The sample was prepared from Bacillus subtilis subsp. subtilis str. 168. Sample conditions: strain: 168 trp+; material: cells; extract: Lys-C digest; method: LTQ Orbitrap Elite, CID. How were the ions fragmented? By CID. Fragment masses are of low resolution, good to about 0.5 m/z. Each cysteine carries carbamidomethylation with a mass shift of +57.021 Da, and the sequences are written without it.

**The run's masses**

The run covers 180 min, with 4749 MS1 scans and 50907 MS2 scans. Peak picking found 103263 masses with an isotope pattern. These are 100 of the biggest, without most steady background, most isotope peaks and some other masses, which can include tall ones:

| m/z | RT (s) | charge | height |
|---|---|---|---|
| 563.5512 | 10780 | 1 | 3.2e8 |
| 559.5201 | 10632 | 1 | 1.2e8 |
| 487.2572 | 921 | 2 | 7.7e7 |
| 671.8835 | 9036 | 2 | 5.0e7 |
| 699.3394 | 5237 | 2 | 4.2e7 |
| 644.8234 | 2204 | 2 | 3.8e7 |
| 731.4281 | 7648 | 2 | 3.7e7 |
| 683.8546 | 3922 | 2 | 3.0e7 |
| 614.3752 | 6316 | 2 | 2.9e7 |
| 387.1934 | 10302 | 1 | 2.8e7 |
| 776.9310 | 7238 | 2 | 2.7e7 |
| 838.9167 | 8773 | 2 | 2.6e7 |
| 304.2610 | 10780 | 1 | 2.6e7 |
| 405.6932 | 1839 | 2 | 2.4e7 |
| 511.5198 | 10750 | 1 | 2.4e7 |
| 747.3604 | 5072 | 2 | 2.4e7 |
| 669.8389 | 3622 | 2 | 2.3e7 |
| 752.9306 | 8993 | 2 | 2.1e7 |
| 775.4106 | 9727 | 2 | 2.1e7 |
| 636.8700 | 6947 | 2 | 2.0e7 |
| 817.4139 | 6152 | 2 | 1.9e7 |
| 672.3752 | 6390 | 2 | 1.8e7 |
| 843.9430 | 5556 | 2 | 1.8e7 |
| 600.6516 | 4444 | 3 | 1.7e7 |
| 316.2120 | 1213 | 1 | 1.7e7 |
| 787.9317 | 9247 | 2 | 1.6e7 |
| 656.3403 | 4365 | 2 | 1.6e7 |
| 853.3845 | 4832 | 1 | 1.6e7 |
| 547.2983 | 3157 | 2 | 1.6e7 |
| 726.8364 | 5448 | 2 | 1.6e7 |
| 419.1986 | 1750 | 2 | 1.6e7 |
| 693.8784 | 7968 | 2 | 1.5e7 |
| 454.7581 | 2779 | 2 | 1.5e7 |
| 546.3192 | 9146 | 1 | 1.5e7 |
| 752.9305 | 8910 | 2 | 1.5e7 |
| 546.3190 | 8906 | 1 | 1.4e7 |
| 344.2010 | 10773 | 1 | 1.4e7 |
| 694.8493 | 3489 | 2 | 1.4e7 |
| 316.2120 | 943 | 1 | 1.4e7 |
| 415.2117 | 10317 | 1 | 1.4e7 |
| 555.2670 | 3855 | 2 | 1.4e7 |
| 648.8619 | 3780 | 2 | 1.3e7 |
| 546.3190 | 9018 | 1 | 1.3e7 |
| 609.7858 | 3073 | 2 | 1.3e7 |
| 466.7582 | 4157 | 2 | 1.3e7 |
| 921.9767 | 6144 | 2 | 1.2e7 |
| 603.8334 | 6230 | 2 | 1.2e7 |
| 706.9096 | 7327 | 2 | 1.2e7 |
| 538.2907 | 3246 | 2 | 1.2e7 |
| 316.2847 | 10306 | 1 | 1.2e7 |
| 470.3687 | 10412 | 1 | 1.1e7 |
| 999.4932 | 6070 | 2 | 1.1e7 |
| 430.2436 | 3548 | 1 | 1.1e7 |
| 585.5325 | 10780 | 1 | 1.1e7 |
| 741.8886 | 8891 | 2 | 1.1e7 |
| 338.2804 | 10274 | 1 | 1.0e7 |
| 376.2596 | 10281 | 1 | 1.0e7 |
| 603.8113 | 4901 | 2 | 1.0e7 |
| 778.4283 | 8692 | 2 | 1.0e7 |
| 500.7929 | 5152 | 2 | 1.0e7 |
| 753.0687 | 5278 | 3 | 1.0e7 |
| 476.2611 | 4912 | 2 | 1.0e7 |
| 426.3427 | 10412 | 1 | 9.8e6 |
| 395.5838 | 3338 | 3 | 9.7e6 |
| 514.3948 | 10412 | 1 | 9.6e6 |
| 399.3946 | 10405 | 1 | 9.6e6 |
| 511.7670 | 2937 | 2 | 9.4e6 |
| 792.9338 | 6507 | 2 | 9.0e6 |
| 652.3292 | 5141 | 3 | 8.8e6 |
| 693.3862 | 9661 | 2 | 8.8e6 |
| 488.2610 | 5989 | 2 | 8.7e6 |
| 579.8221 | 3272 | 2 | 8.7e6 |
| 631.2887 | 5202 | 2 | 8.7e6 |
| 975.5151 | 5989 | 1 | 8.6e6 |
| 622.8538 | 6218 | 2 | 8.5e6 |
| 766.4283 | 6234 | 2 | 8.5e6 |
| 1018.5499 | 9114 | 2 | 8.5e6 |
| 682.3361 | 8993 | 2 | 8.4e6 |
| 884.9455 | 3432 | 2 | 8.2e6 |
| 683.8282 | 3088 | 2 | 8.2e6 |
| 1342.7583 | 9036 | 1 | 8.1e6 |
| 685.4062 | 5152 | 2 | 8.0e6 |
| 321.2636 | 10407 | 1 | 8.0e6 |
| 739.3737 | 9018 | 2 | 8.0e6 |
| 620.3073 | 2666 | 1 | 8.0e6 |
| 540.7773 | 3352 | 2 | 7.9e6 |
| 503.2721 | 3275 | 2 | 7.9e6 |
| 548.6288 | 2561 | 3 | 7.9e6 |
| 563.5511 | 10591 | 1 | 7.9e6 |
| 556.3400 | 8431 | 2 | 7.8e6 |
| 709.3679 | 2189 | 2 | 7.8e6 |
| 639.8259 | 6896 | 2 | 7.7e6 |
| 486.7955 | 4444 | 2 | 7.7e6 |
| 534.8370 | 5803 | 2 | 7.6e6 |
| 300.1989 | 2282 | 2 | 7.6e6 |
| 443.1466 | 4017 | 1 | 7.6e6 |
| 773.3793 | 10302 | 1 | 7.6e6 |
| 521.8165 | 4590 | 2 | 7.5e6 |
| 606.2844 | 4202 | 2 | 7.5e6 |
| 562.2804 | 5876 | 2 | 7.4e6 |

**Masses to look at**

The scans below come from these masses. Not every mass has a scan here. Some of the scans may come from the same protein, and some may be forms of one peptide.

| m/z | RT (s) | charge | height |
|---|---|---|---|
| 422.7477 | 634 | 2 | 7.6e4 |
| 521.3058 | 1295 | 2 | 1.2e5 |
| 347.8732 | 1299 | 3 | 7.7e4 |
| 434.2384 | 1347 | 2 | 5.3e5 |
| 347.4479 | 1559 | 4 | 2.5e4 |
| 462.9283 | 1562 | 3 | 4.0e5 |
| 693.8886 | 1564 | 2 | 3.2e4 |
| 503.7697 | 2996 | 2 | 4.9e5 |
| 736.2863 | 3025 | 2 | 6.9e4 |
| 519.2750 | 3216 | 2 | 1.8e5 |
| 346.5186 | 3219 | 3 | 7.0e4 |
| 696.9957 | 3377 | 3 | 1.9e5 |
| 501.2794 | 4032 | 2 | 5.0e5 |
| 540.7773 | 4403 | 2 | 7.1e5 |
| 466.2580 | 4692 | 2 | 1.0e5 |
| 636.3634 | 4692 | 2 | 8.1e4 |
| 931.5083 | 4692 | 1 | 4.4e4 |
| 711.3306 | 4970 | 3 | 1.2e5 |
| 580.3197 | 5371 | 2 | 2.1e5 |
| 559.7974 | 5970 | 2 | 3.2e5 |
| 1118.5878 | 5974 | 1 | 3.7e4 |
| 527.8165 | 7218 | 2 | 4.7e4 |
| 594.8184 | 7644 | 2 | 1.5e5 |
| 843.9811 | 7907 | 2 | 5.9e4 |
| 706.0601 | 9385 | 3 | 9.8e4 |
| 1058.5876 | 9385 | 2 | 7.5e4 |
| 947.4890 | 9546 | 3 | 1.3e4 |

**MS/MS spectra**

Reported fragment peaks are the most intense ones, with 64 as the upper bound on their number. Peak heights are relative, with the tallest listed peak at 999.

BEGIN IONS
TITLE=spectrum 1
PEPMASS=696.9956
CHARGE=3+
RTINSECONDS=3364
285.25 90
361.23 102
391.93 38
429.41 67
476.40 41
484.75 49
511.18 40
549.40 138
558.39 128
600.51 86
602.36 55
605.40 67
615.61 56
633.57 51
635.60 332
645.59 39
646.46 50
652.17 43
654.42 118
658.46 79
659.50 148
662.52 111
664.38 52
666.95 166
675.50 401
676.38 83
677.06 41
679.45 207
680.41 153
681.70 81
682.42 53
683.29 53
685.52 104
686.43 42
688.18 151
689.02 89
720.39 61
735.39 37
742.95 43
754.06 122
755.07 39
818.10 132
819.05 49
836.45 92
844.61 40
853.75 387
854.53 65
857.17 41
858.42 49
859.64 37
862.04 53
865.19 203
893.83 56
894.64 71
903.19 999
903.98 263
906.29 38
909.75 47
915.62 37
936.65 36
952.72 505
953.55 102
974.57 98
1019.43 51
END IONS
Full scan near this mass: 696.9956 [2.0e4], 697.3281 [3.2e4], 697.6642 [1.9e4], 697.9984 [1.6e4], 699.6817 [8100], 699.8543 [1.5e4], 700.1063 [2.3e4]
Putative IDs: {"NAVVAKFEDEEHDEDTIK": "almost certain"}
Protein: Polyribonucleotide nucleotidyltransferase (pnp, P50849)
Fragment annotation: 903.19 -> y15 2+, 952.72 -> y16 2+, 853.75 -> y14 2+, 635.60 -> y16 3+, 865.19 -> b15 2+, 549.40 -> y9-H2O 2+, 818.10 -> y13 2+, 558.39 -> y9 2+, 754.06 -> y12 2+, 685.52 -> b12 2+, 361.23 -> y3, 974.57 -> b9, 285.25 -> b3, 605.40 -> y5, 720.39 -> y6, 742.95 -> b13 2+, 476.40 -> y4, 915.62 -> b16 2+

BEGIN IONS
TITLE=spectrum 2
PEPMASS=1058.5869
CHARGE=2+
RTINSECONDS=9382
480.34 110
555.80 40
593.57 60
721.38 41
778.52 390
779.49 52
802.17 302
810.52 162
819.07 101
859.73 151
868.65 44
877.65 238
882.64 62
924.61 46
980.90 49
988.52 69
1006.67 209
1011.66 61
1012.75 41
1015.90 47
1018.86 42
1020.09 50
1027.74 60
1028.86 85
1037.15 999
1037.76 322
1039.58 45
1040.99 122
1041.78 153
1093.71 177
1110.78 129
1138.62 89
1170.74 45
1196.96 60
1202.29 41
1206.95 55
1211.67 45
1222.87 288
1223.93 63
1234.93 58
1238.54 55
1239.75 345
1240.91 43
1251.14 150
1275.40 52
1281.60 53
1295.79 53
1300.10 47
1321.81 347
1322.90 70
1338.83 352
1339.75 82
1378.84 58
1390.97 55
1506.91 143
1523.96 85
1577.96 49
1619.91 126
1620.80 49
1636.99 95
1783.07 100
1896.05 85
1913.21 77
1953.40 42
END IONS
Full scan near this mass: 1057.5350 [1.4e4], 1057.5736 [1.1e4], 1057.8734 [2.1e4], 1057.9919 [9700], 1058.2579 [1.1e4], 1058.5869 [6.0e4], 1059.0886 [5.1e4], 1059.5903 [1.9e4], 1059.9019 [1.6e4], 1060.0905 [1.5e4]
Putative IDs: {"(carb)-IIEDLVREVEVGQLYLGK": "highly likely"}
Protein: Polyribonucleotide nucleotidyltransferase (pnp, P50849)
Fragment annotation: 778.52 -> y7, 1338.83 -> b11, 1321.81 -> b11-NH3, 1239.75 -> b10, 802.17 -> y14 2+, 1222.87 -> b10-NH3, 877.65 -> y8, 1006.67 -> y9, 1093.71 -> b9-NH3, 859.73 -> y15 2+, 1506.91 -> b13-NH3, 1110.78 -> b9, 1619.91 -> b14-NH3, 480.34 -> y4, 819.07 -> b14 2+, 1783.07 -> b15-NH3, 1636.99 -> b14, 1896.05 -> b16-NH3, 1523.96 -> b13, 1339.75 -> b11 iso1, 1913.21 -> b16, 1322.90 -> b11-NH3 iso1, 1223.93 -> b10-NH3 iso1, 882.64 -> b7, 1011.66 -> b8, 593.57 -> y5, 1378.84 -> b12-NH3, 1390.97 -> y12, 779.49 -> y7 iso1, 1620.80 -> b14-NH3 iso1, 1211.67 -> a10, 1240.91 -> b10 iso1, 1012.75 -> b8 iso1, 721.38 -> y6

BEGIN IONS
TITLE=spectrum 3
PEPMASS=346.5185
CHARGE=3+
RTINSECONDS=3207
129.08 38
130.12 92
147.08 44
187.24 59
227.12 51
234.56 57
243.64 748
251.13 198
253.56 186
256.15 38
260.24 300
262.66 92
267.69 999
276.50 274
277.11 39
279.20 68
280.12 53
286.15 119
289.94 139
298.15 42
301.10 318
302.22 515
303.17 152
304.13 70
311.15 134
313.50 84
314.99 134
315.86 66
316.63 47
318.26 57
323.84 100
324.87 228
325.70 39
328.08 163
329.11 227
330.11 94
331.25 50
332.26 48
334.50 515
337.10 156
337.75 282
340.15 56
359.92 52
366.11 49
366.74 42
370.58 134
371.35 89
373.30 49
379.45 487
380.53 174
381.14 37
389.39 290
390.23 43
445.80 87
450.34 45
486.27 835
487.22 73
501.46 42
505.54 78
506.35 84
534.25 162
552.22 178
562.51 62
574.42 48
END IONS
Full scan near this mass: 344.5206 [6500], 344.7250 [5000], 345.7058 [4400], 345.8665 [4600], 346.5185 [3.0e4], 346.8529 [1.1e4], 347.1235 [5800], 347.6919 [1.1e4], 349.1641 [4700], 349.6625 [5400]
Putative IDs: {"EHVWPELK": "highly likely"}
Protein: UPF0738 protein YjbL (yjbL, O31610)
Fragment annotation: 267.69 -> b4-H2O 2+, 486.27 -> y4, 243.64 -> y4 2+, 260.24 -> y2, 389.39 -> y3, 276.50 -> b4 2+, 552.22 -> b4, 337.10 -> y5 2+, 130.12 -> y1-NH3, 487.22 -> y4 iso1, 366.11 -> b3, 147.08 -> y1, 390.23 -> y3 iso1

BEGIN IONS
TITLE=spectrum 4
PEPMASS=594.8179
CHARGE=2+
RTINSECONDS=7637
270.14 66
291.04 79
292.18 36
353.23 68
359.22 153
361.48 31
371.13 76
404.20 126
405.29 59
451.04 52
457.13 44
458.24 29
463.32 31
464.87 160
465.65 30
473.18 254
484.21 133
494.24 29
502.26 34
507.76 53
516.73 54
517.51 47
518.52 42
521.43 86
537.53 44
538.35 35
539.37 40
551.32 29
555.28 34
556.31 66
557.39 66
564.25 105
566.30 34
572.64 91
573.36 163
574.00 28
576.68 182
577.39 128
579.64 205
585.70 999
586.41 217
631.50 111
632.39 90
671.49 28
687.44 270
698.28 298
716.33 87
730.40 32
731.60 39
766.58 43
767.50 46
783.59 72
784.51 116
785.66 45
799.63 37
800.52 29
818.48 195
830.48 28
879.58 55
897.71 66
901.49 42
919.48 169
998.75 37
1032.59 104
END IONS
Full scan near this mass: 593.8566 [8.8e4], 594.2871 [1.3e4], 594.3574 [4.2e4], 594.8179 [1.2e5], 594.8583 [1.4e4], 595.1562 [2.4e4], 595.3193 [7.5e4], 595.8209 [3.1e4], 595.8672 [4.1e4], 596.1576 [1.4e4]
Putative IDs: {"(carb)-ILTMTINPDK": "highly likely"}
Protein: Polyribonucleotide nucleotidyltransferase (pnp, P50849)
Fragment annotation: 585.70 -> precursor-H2O 2+, 687.44 -> y6, 473.18 -> y4, 818.48 -> y7, 919.48 -> y8, 359.22 -> y3, 484.21 -> b4-H2O, 1032.59 -> y9, 716.33 -> b6, 353.23 -> b3-H2O, 270.14 -> b2, 901.49 -> y8-H2O, 502.26 -> b4, 830.48 -> b7

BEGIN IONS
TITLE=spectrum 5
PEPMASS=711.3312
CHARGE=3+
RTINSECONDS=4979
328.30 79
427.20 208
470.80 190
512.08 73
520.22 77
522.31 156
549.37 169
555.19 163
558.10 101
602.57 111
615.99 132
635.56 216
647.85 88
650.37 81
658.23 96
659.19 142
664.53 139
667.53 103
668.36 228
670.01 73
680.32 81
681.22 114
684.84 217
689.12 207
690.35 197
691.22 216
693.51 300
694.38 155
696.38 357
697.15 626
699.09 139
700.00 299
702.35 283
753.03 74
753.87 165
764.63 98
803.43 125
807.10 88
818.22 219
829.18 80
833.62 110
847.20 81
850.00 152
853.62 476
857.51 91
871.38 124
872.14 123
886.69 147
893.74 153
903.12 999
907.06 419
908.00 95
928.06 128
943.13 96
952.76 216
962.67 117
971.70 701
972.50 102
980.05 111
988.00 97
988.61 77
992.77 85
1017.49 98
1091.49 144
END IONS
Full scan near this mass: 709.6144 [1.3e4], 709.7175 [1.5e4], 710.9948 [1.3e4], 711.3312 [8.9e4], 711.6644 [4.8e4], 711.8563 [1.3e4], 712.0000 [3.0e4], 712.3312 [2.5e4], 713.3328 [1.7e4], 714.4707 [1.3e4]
Compared with scan 1, this peptide measures about 43.01 Da heavier. The peaks in common include scan 1's y12 2+, y13 2+, y14 2+, y15 2+ and y16 2+. Moved by the same mass, divided by the ion's charge: scan 1's b3 to 328.30, b9 to 1017.49, b13 2+ to 764.63, b15 2+ to 886.69.
Putative IDs: {"(carb)-NAVVAKFEDEEHDEDTIK": "more likely than not"}
Protein: Polyribonucleotide nucleotidyltransferase (pnp, P50849), if the peptide is right
Fragment annotation: 903.12 -> y15 2+, 853.62 -> y14 2+, 702.35 -> y6-H2O, 818.22 -> y13 2+, 952.76 -> y16 2+, 427.20 -> b4, 753.87 -> y12 2+, 886.69 -> b15 2+, 615.99 -> y10 2+, 1017.49 -> b9, 764.63 -> b13 2+, 988.00 -> y17 2+, 857.51 -> y7, 680.32 -> y11 2+, 829.18 -> b14 2+, 328.30 -> b3

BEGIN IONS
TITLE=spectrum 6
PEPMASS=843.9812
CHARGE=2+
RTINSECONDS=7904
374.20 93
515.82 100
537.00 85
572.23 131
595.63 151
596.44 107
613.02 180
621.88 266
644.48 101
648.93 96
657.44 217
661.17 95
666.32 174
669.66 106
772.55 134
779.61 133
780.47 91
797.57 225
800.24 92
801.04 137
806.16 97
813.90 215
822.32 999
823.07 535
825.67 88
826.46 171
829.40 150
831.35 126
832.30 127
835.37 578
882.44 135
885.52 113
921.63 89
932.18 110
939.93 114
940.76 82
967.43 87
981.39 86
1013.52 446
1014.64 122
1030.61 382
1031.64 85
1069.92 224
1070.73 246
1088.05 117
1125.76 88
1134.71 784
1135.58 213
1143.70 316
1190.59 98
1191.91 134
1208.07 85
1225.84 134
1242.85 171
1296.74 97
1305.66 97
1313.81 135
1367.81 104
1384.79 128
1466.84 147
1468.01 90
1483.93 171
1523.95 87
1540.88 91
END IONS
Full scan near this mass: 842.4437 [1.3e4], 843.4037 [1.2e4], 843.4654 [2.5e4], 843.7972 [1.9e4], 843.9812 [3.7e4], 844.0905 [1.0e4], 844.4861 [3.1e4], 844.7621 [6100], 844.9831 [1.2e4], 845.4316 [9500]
Putative IDs: {"(carb)-RLIAFQEEIVAAVGK": "about even"}
Protein: Polyribonucleotide nucleotidyltransferase (pnp, P50849), if the peptide is right
Fragment annotation: 835.37 -> precursor-H2O 2+, 1013.52 -> b8-NH3, 1030.61 -> b8, 1143.70 -> b9, 657.44 -> y7, 1242.85 -> b10, 1483.93 -> b13, 1466.84 -> b13-NH3, 1313.81 -> b11, 772.55 -> b6, 1384.79 -> b12, 1014.64 -> b8-NH3 iso1, 1367.81 -> b12-NH3, 644.48 -> b5, 1190.59 -> y11, 1296.74 -> b11-NH3, 374.20 -> y4, 1540.88 -> b14, 1468.01 -> b13-NH3 iso1, 1125.76 -> b9-H2O, 1523.95 -> b14-NH3, 1031.64 -> b8 iso1

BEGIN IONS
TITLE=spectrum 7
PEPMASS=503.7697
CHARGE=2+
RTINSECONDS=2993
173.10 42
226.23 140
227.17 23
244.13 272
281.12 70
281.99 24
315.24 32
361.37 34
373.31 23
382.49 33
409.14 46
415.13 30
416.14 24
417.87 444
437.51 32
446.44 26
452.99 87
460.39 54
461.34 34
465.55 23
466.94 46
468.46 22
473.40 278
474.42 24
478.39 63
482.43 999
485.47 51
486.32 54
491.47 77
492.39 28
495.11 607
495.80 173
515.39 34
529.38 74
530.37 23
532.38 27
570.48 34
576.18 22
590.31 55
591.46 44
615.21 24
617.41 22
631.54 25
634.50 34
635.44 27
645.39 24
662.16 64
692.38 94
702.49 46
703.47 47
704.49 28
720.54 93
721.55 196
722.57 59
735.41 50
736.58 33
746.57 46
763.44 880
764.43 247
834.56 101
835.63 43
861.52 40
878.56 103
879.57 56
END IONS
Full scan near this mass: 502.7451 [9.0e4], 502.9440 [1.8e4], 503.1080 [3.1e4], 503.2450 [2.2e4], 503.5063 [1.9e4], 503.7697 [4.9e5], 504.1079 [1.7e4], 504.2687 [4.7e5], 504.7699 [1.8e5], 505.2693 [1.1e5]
Putative IDs: {"(carb)-ELSRYAPK": "highly likely"}
Protein: Polyribonucleotide nucleotidyltransferase (pnp, P50849)
Fragment annotation: 763.44 -> b6, 495.11 -> precursor-H2O 2+, 417.87 -> y7 2+, 244.13 -> y2, 764.43 -> b6 iso1, 721.55 -> y6, 226.23 -> y2-H2O, 834.56 -> y7, 692.38 -> b5, 529.38 -> b4, 478.39 -> y4, 722.57 -> y6 iso1, 735.41 -> a6, 703.47 -> y6-H2O, 835.63 -> y7 iso1, 173.10 -> b1, 634.50 -> y5, 315.24 -> y3, 530.37 -> b4 iso1, 373.31 -> b3, 617.41 -> y5-NH3

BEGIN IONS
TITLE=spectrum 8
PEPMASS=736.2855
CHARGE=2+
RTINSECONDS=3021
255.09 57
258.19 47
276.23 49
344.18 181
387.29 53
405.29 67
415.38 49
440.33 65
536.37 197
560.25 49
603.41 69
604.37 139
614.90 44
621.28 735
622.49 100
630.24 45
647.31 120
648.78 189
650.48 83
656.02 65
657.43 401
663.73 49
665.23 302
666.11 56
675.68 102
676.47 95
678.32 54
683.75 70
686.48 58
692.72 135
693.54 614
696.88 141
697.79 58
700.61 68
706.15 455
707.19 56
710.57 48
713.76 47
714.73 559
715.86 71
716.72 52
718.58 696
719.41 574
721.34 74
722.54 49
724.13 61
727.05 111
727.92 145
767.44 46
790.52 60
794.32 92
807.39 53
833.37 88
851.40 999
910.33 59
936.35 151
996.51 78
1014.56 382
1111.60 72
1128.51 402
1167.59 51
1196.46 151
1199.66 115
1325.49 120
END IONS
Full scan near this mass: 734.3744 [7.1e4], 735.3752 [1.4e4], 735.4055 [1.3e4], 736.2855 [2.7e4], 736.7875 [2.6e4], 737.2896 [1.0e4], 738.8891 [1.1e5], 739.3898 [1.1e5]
Putative IDs: {"(carb)-DNANYGEEMEEK": "highly likely"}
Protein: UPF0738 protein YjbL (yjbL, O31610)
Fragment annotation: 851.40 -> y7, 621.28 -> b5, 1128.51 -> y9, 657.43 -> y11 2+, 1014.56 -> y8, 665.23 -> y5, 536.37 -> y4, 344.18 -> b3, 936.35 -> b8, 1196.46 -> b10, 604.37 -> b5-NH3, 647.31 -> y5-H2O, 1325.49 -> b11, 1199.66 -> y10, 794.32 -> y6, 833.37 -> y7-H2O, 996.51 -> y8-H2O, 603.41 -> b5-H2O, 405.29 -> y3, 440.33 -> b4-H2O, 255.09 -> b2-H2O, 666.11 -> y5 iso1, 678.32 -> b6, 387.29 -> y3-H2O, 807.39 -> b7, 276.23 -> y2, 258.19 -> y2-H2O

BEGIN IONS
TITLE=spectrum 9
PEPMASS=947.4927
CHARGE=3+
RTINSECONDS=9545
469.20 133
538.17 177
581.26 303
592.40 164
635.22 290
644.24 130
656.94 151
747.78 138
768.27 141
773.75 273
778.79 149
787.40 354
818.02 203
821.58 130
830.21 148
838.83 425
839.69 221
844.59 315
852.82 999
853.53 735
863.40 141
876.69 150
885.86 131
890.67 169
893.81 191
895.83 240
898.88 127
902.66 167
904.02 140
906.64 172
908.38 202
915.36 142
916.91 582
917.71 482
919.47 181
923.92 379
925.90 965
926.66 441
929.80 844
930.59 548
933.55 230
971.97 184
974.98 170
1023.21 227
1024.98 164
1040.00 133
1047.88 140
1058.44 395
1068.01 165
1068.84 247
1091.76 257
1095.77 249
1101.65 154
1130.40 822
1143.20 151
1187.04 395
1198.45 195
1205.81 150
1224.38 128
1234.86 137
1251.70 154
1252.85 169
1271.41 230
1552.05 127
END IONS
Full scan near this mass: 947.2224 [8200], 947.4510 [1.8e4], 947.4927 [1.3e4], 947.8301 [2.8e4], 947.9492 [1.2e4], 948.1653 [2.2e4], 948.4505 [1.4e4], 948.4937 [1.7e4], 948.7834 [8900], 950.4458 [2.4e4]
Putative IDs: {"(carb)-GALAILGSGDPGAVIQAIENEDEAFLVK": "about even"}
Protein: Holliday junction branch migration complex subunit RuvA (ruvA, O05392), if the peptide is right
Fragment annotation: 1130.40 -> y22 2+, 1187.04 -> y23 2+, 1058.44 -> y20 2+, 923.92 -> y17 2+, 933.55 -> y8-NH3, 971.97 -> y18 2+, 1068.01 -> b22 2+, 1101.65 -> y21 2+, 768.27 -> b17 2+, 469.20 -> b5, 821.58 -> y7

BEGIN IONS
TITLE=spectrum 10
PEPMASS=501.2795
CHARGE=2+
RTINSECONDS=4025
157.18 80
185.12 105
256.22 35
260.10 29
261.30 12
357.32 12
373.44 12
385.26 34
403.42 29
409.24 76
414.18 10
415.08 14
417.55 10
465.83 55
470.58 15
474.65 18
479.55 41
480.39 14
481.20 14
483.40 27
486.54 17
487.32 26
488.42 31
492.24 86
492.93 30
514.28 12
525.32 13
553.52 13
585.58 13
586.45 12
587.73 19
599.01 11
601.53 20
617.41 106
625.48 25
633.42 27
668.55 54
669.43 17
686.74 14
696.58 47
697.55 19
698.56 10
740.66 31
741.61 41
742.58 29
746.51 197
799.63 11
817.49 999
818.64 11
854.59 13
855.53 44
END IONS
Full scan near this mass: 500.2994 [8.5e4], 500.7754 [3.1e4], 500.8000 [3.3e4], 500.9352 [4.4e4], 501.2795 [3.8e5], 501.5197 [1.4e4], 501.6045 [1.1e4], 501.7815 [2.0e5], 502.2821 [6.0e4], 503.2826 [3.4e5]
Putative IDs: {"ALAEEDLLK": "almost certain"}
Protein: Polyribonucleotide nucleotidyltransferase (pnp, P50849)
Fragment annotation: 817.49 -> y7, 746.51 -> y6, 617.41 -> y5, 185.12 -> b2, 492.24 -> precursor-H2O 2+, 157.18 -> a2, 409.24 -> y7 2+, 465.83 -> y8 2+, 855.53 -> b8, 256.22 -> b3, 385.26 -> b4, 488.42 -> y4, 260.10 -> y2, 818.64 -> y7 iso1

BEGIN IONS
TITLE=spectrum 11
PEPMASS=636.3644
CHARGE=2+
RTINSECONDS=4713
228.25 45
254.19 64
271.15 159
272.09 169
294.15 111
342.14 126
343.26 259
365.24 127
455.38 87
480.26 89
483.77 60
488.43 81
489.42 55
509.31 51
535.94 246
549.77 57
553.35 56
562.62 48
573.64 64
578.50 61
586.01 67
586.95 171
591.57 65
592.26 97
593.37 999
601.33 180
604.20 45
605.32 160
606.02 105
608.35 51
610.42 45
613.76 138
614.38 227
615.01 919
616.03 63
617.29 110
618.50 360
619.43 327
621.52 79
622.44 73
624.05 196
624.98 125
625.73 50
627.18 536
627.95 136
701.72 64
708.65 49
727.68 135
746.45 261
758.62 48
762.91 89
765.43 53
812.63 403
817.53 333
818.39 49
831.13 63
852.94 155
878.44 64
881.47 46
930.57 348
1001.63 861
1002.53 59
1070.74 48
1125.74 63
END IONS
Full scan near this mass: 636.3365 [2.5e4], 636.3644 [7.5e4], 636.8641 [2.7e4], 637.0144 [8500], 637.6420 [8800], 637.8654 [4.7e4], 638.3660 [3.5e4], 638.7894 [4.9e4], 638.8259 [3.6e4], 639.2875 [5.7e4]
Against scan 10, the neutral mass is about 270.17 Da heavier. Recurring here: that scan's y4, y5, y6 and y7. Moved by the same mass: that scan's b2 to 455.38 (b4 here), b8 to 1125.74 (b10 here).
Putative IDs: {"VK(carb)ALAEEDLLK": "highly likely"}
Protein: Polyribonucleotide nucleotidyltransferase (pnp, P50849)
Fragment annotation: 1001.63 -> y9, 627.18 -> precursor-H2O 2+, 930.57 -> y8, 817.53 -> y7, 746.45 -> y6, 586.95 -> y10 2+, 271.15 -> b2, 342.14 -> b3, 617.29 -> y5, 455.38 -> b4, 488.43 -> y4, 254.19 -> b2-NH3, 1125.74 -> b10, 1002.53 -> y9 iso1, 509.31 -> b5-NH3, 818.39 -> y7 iso1, 881.47 -> b8-H2O

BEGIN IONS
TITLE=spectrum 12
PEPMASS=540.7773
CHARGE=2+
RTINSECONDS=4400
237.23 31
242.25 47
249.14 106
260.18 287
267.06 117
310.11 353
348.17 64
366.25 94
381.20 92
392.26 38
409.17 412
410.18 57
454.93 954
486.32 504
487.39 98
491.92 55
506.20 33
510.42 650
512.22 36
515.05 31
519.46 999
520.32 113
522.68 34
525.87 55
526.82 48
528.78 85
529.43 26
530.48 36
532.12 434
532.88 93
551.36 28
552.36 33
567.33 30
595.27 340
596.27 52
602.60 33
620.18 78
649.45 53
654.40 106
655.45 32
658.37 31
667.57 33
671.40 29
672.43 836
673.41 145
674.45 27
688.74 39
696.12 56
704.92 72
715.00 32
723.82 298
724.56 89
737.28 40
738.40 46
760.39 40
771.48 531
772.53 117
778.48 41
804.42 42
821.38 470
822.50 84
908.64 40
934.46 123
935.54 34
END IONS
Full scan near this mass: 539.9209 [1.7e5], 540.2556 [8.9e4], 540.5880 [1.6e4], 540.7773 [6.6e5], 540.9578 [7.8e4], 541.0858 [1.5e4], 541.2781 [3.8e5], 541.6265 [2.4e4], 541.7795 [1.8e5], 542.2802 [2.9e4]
Relative to scan 3, the neutral mass is about 43.01 Da heavier. The peaks in common include scan 3's y2 and y4. Moved by the same mass: that scan's b3 to 409.17, b4 to 595.27.
Putative IDs: {"(carb)-EHVWPELK": "highly likely"}
Protein: UPF0738 protein YjbL (yjbL, O31610)
Fragment annotation: 454.93 -> y7 2+, 672.43 -> y5, 771.48 -> y6, 486.32 -> y4, 821.38 -> b6, 532.12 -> precursor-H2O 2+, 409.17 -> b3, 310.11 -> b2, 595.27 -> b4, 260.18 -> y2, 673.41 -> y5 iso1, 934.46 -> b7, 772.53 -> y6 iso1, 654.40 -> y5-H2O, 487.39 -> y4 iso1, 381.20 -> a3, 822.50 -> b6 iso1, 410.18 -> b3 iso1, 596.27 -> b4 iso1, 242.25 -> y2-H2O, 908.64 -> y7, 935.54 -> b7 iso1, 567.33 -> a4

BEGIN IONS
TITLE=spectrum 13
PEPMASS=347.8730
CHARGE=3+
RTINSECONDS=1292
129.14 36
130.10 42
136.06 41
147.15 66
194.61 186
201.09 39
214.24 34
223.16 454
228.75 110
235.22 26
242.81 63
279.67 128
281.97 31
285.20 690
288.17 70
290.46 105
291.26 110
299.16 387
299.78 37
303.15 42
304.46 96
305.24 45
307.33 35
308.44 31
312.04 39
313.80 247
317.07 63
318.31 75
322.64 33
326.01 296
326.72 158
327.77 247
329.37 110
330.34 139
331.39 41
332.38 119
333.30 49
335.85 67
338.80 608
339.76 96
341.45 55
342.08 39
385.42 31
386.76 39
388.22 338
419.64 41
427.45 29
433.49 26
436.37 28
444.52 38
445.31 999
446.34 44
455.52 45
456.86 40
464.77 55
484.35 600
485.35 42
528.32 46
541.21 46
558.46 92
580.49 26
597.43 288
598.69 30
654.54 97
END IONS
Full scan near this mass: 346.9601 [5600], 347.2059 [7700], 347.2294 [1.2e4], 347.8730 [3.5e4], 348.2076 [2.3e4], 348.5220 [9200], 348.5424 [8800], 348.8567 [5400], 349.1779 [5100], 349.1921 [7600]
Putative IDs: {"IRDVIGPSGK": "almost certain"}
Protein: Polyribonucleotide nucleotidyltransferase (pnp, P50849)
Fragment annotation: 445.31 -> y5, 484.35 -> b4, 223.16 -> y5 2+, 299.16 -> b5 2+, 388.22 -> y4, 597.43 -> b5, 327.77 -> b6 2+, 194.61 -> y4 2+, 279.67 -> y6 2+, 291.26 -> y3, 329.37 -> y7 2+, 290.46 -> b5-H2O 2+, 654.54 -> b6, 558.46 -> y6, 147.15 -> y1, 446.34 -> y5 iso1, 485.35 -> b4 iso1, 386.76 -> y8 2+, 129.14 -> y1-H2O

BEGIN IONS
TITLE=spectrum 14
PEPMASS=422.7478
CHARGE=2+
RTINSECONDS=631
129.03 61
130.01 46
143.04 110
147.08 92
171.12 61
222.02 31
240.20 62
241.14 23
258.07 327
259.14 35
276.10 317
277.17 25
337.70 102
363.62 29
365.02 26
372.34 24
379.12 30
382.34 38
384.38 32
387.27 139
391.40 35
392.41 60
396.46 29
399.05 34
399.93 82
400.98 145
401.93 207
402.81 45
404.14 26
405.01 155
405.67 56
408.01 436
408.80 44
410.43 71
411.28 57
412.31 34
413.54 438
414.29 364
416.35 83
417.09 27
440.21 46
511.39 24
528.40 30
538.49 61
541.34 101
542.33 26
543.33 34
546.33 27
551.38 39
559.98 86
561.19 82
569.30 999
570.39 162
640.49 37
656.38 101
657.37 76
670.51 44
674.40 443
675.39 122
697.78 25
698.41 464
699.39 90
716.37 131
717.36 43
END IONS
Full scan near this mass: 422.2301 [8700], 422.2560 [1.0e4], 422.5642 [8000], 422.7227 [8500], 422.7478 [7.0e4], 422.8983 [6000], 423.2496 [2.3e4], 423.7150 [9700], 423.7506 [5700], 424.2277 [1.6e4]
Putative IDs: {"AVLREEK": "almost certain"}
Protein: Polyribonucleotide nucleotidyltransferase (pnp, P50849)
Fragment annotation: 569.30 -> b5, 698.41 -> b6, 674.40 -> y5, 413.54 -> precursor-H2O 2+, 258.07 -> y2-H2O, 276.10 -> y2, 570.39 -> b5 iso1, 387.27 -> y6 2+, 675.39 -> y5 iso1, 143.04 -> a2, 337.70 -> y5 2+, 656.38 -> y5-H2O, 541.34 -> a5, 147.08 -> y1, 699.39 -> b6 iso1, 171.12 -> b2, 129.03 -> y1-H2O, 440.21 -> b4, 551.38 -> b5-H2O, 543.33 -> y4-H2O

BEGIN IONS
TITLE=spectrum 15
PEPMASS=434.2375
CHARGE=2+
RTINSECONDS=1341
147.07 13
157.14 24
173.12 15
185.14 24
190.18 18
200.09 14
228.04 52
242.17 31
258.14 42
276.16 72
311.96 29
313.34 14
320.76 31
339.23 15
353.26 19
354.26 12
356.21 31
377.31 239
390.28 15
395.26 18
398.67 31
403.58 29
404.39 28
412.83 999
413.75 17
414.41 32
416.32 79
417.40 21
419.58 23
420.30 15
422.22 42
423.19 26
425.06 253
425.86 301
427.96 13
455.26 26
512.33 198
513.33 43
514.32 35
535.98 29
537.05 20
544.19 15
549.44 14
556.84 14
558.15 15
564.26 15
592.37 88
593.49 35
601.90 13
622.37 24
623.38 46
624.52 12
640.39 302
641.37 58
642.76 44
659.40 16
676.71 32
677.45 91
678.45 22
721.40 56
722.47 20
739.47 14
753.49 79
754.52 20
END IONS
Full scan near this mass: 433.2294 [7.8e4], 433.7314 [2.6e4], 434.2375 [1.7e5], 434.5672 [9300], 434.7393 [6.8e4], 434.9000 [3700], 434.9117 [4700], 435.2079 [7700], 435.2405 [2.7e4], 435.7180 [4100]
Putative IDs: {"(carb)-AIQVHEK": "highly likely"}
Protein: Polyribonucleotide nucleotidyltransferase (pnp, P50849)
Fragment annotation: 640.39 -> y5, 425.06 -> precursor-H2O 2+, 377.31 -> y6 2+, 512.33 -> y4, 592.37 -> b5, 753.49 -> y6, 276.16 -> y2, 641.37 -> y5 iso1, 721.40 -> b6, 623.38 -> y5-NH3, 513.33 -> y4 iso1, 258.14 -> y2-H2O, 593.49 -> b5 iso1, 356.21 -> b3, 320.76 -> y5 2+, 455.26 -> b4, 622.37 -> y5-H2O, 722.47 -> b6 iso1, 754.52 -> y6 iso1, 624.52 -> y5-NH3 iso1

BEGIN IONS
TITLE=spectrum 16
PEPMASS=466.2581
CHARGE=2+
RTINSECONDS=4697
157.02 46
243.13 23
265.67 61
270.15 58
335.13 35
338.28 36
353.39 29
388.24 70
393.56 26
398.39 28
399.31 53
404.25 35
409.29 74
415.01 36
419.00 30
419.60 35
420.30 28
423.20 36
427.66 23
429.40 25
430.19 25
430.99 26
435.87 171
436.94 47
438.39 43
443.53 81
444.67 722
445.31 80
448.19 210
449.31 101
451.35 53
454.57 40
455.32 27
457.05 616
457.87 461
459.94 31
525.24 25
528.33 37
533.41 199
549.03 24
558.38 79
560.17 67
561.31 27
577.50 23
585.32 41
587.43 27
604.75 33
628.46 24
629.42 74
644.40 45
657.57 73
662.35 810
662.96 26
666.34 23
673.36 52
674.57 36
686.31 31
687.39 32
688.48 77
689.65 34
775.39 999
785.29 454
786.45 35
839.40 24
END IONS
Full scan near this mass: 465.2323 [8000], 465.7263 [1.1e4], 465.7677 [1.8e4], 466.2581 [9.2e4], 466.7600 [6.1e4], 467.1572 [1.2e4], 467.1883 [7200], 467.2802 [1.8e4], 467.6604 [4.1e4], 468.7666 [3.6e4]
Putative IDs: {"(carb)-IIEETGVK": "highly likely"}
Protein: Polyribonucleotide nucleotidyltransferase (pnp, P50849)
Fragment annotation: 775.39 -> y7, 662.35 -> y6, 457.05 -> precursor-H2O 2+, 785.29 -> b7, 533.41 -> y5, 629.42 -> b5, 270.15 -> b2, 399.31 -> b3, 157.02 -> b1, 644.40 -> y6-H2O, 528.33 -> b4, 404.25 -> y4, 786.45 -> b7 iso1, 686.31 -> b6

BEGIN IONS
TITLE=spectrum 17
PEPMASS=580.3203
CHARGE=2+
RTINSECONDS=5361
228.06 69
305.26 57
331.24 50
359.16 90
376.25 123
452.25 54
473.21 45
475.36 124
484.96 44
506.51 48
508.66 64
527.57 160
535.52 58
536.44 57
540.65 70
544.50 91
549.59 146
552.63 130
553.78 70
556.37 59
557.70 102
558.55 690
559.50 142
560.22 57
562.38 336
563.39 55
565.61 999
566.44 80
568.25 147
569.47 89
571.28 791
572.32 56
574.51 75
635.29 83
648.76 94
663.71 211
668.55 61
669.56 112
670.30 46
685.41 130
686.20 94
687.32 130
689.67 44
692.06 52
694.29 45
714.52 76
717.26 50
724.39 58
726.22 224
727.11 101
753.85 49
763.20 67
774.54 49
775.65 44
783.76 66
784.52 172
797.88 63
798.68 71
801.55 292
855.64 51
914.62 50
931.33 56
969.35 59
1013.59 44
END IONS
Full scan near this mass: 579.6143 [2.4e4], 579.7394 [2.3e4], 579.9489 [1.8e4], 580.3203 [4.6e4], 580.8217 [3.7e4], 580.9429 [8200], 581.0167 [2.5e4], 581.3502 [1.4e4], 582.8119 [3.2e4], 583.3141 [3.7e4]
Putative IDs: {"(carb)-SDINLVVAGTK": "highly likely"}
Protein: Polyribonucleotide nucleotidyltransferase (pnp, P50849)
Fragment annotation: 571.28 -> precursor-H2O 2+, 801.55 -> y8, 784.52 -> b7 or y8-NH3, 568.25 -> b5-H2O, 685.41 -> b6, 475.36 -> y5, 376.25 -> y4, 669.56 -> y7-H2O, 359.16 -> b3, 574.51 -> y6, 228.06 -> b2-H2O, 556.37 -> y6-H2O, 305.26 -> y3, 855.64 -> b8, 331.24 -> a3, 914.62 -> y9, 473.21 -> b4, 1013.59 -> b10

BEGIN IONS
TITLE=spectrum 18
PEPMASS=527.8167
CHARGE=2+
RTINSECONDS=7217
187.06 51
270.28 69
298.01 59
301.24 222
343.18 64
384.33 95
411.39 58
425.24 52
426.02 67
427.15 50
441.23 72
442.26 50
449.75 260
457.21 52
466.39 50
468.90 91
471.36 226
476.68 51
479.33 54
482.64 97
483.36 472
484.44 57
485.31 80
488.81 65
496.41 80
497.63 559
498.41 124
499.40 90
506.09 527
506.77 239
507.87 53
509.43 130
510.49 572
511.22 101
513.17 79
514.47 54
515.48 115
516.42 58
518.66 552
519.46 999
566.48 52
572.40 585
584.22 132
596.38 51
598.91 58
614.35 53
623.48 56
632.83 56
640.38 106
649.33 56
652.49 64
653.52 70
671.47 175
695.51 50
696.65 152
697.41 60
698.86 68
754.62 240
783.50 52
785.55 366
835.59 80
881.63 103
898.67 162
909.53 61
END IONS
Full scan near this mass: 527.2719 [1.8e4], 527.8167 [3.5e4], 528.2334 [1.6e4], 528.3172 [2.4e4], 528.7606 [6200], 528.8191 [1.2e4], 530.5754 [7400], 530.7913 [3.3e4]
Putative IDs: {"(carb)-LLNVTGIGPK": "highly likely"}
Protein: Holliday junction branch migration complex subunit RuvA (ruvA, O05392)
Fragment annotation: 572.40 -> y6, 518.66 -> precursor-H2O 2+, 483.36 -> b4, 785.55 -> y8, 449.75 -> y9 2+, 754.62 -> b7, 471.36 -> y5, 301.24 -> y3, 671.47 -> y7, 898.67 -> y9, 881.63 -> y9-NH3, 384.33 -> b3, 653.52 -> y7-H2O, 270.28 -> b2, 484.44 -> b4 iso1, 623.48 -> b6-H2O, 566.48 -> b5-H2O, 783.50 -> a8, 466.39 -> b4-NH3

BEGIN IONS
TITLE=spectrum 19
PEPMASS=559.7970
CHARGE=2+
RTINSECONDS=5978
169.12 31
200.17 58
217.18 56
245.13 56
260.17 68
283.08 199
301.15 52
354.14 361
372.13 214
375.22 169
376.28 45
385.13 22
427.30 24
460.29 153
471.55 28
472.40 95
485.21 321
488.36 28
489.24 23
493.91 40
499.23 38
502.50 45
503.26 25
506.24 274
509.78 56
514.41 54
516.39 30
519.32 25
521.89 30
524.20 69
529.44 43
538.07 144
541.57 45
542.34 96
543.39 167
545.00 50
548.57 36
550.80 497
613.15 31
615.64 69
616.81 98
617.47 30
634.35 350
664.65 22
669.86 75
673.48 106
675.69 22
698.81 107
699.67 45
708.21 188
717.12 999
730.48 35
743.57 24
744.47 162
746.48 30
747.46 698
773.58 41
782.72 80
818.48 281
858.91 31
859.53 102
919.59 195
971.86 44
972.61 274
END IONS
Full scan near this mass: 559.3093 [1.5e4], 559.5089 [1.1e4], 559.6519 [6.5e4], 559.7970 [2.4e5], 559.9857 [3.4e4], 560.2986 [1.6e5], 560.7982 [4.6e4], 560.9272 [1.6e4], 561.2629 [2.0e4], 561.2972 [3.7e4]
Putative IDs: {"(carb)-GVTALQMDIK": "highly likely"}
Protein: Polyribonucleotide nucleotidyltransferase (pnp, P50849)
Fragment annotation: 747.46 -> y6, 550.80 -> precursor-H2O 2+, 354.14 -> b4-H2O, 634.35 -> y5, 485.21 -> b5, 818.48 -> y7, 972.61 -> b9, 506.24 -> y4, 372.13 -> b4, 283.08 -> b3-H2O, 919.59 -> y8, 375.22 -> y3, 744.47 -> b7, 460.29 -> y8 2+, 859.53 -> b8, 260.17 -> y2, 200.17 -> b2, 301.15 -> b3, 376.28 -> y3 iso1, 730.48 -> y6-NH3, 488.36 -> y4-H2O

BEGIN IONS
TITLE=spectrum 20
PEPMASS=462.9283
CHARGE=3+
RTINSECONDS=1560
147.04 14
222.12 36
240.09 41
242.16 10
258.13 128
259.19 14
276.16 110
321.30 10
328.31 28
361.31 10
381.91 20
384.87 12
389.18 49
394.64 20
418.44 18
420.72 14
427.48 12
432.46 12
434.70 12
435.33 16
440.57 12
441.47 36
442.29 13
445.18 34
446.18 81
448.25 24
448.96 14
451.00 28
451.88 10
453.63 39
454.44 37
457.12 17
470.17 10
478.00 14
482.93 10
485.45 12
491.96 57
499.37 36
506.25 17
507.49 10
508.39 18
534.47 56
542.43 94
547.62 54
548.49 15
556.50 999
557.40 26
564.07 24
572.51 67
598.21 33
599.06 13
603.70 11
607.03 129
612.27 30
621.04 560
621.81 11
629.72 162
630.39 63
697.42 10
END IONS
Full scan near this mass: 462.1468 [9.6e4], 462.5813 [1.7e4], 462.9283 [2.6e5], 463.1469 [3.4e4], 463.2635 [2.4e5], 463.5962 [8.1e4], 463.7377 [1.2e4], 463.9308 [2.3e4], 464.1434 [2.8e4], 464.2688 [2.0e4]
Putative IDs: {"NEVRRLITEEK": "almost certain"}
Protein: Polyribonucleotide nucleotidyltransferase (pnp, P50849)
Fragment annotation: 556.50 -> b9 2+, 621.04 -> b10 2+, 258.13 -> y2-H2O, 276.16 -> y2, 572.51 -> y9 2+, 491.96 -> b8 2+, 499.37 -> b4, 441.47 -> b7 2+

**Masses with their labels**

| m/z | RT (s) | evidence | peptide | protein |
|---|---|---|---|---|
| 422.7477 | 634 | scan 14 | AVLREEK | pnp |
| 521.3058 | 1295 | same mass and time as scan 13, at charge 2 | IRDVIGPSGK | pnp |
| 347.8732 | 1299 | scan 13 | IRDVIGPSGK | pnp |
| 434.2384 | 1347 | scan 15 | (carb)-AIQVHEK | pnp |
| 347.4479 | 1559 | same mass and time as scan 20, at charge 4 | NEVRRLITEEK | pnp |
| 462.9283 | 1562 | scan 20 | NEVRRLITEEK | pnp |
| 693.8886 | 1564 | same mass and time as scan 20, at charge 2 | NEVRRLITEEK | pnp |
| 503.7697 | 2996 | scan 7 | (carb)-ELSRYAPK | pnp |
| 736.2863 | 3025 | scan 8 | (carb)-DNANYGEEMEEK | yjbL |
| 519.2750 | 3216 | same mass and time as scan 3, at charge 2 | EHVWPELK | yjbL |
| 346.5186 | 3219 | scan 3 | EHVWPELK | yjbL |
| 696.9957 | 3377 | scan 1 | NAVVAKFEDEEHDEDTIK | pnp |
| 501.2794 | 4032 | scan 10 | ALAEEDLLK | pnp |
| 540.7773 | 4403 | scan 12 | (carb)-EHVWPELK | yjbL |
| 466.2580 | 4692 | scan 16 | (carb)-IIEETGVK | pnp |
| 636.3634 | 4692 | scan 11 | VK(carb)ALAEEDLLK | pnp |
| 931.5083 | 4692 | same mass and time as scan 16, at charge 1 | (carb)-IIEETGVK | pnp |
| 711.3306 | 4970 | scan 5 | (carb)-NAVVAKFEDEEHDEDTIK (uncertain) | pnp, if the peptide is right |
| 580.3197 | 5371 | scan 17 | (carb)-SDINLVVAGTK | pnp |
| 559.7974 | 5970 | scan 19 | (carb)-GVTALQMDIK | pnp |
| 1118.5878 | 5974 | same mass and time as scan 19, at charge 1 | (carb)-GVTALQMDIK | pnp |
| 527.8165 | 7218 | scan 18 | (carb)-LLNVTGIGPK | ruvA |
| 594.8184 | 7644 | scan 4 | (carb)-ILTMTINPDK | pnp |
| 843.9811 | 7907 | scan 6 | (carb)-RLIAFQEEIVAAVGK (only a guess) | pnp, if the peptide is right |
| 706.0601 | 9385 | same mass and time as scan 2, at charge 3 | (carb)-IIEDLVREVEVGQLYLGK | pnp |
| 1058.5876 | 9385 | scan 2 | (carb)-IIEDLVREVEVGQLYLGK | pnp |
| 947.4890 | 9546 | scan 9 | (carb)-GALAILGSGDPGAVIQAIENEDEAFLVK (only a guess) | ruvA, if the peptide is right |

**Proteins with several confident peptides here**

- Scans 1, 2, 4, 7, 10, 11, 13, 14, 15, 16, 17, 19 and 20: 13 peptides of Polyribonucleotide nucleotidyltransferase (pnp, P50849). These scans cover residues 173-183, 246-263, 275-292, 304-314, 502-511, 548-575, 580-587, 612-629 and 692-698 of its 705 residues. Scans 5 and 6 may belong here too.
- Scans 3, 8 and 12: 2 peptides of UPF0738 protein YjbL (yjbL, O31610). These scans cover residues 62-69 and 105-116 of its 122 residues.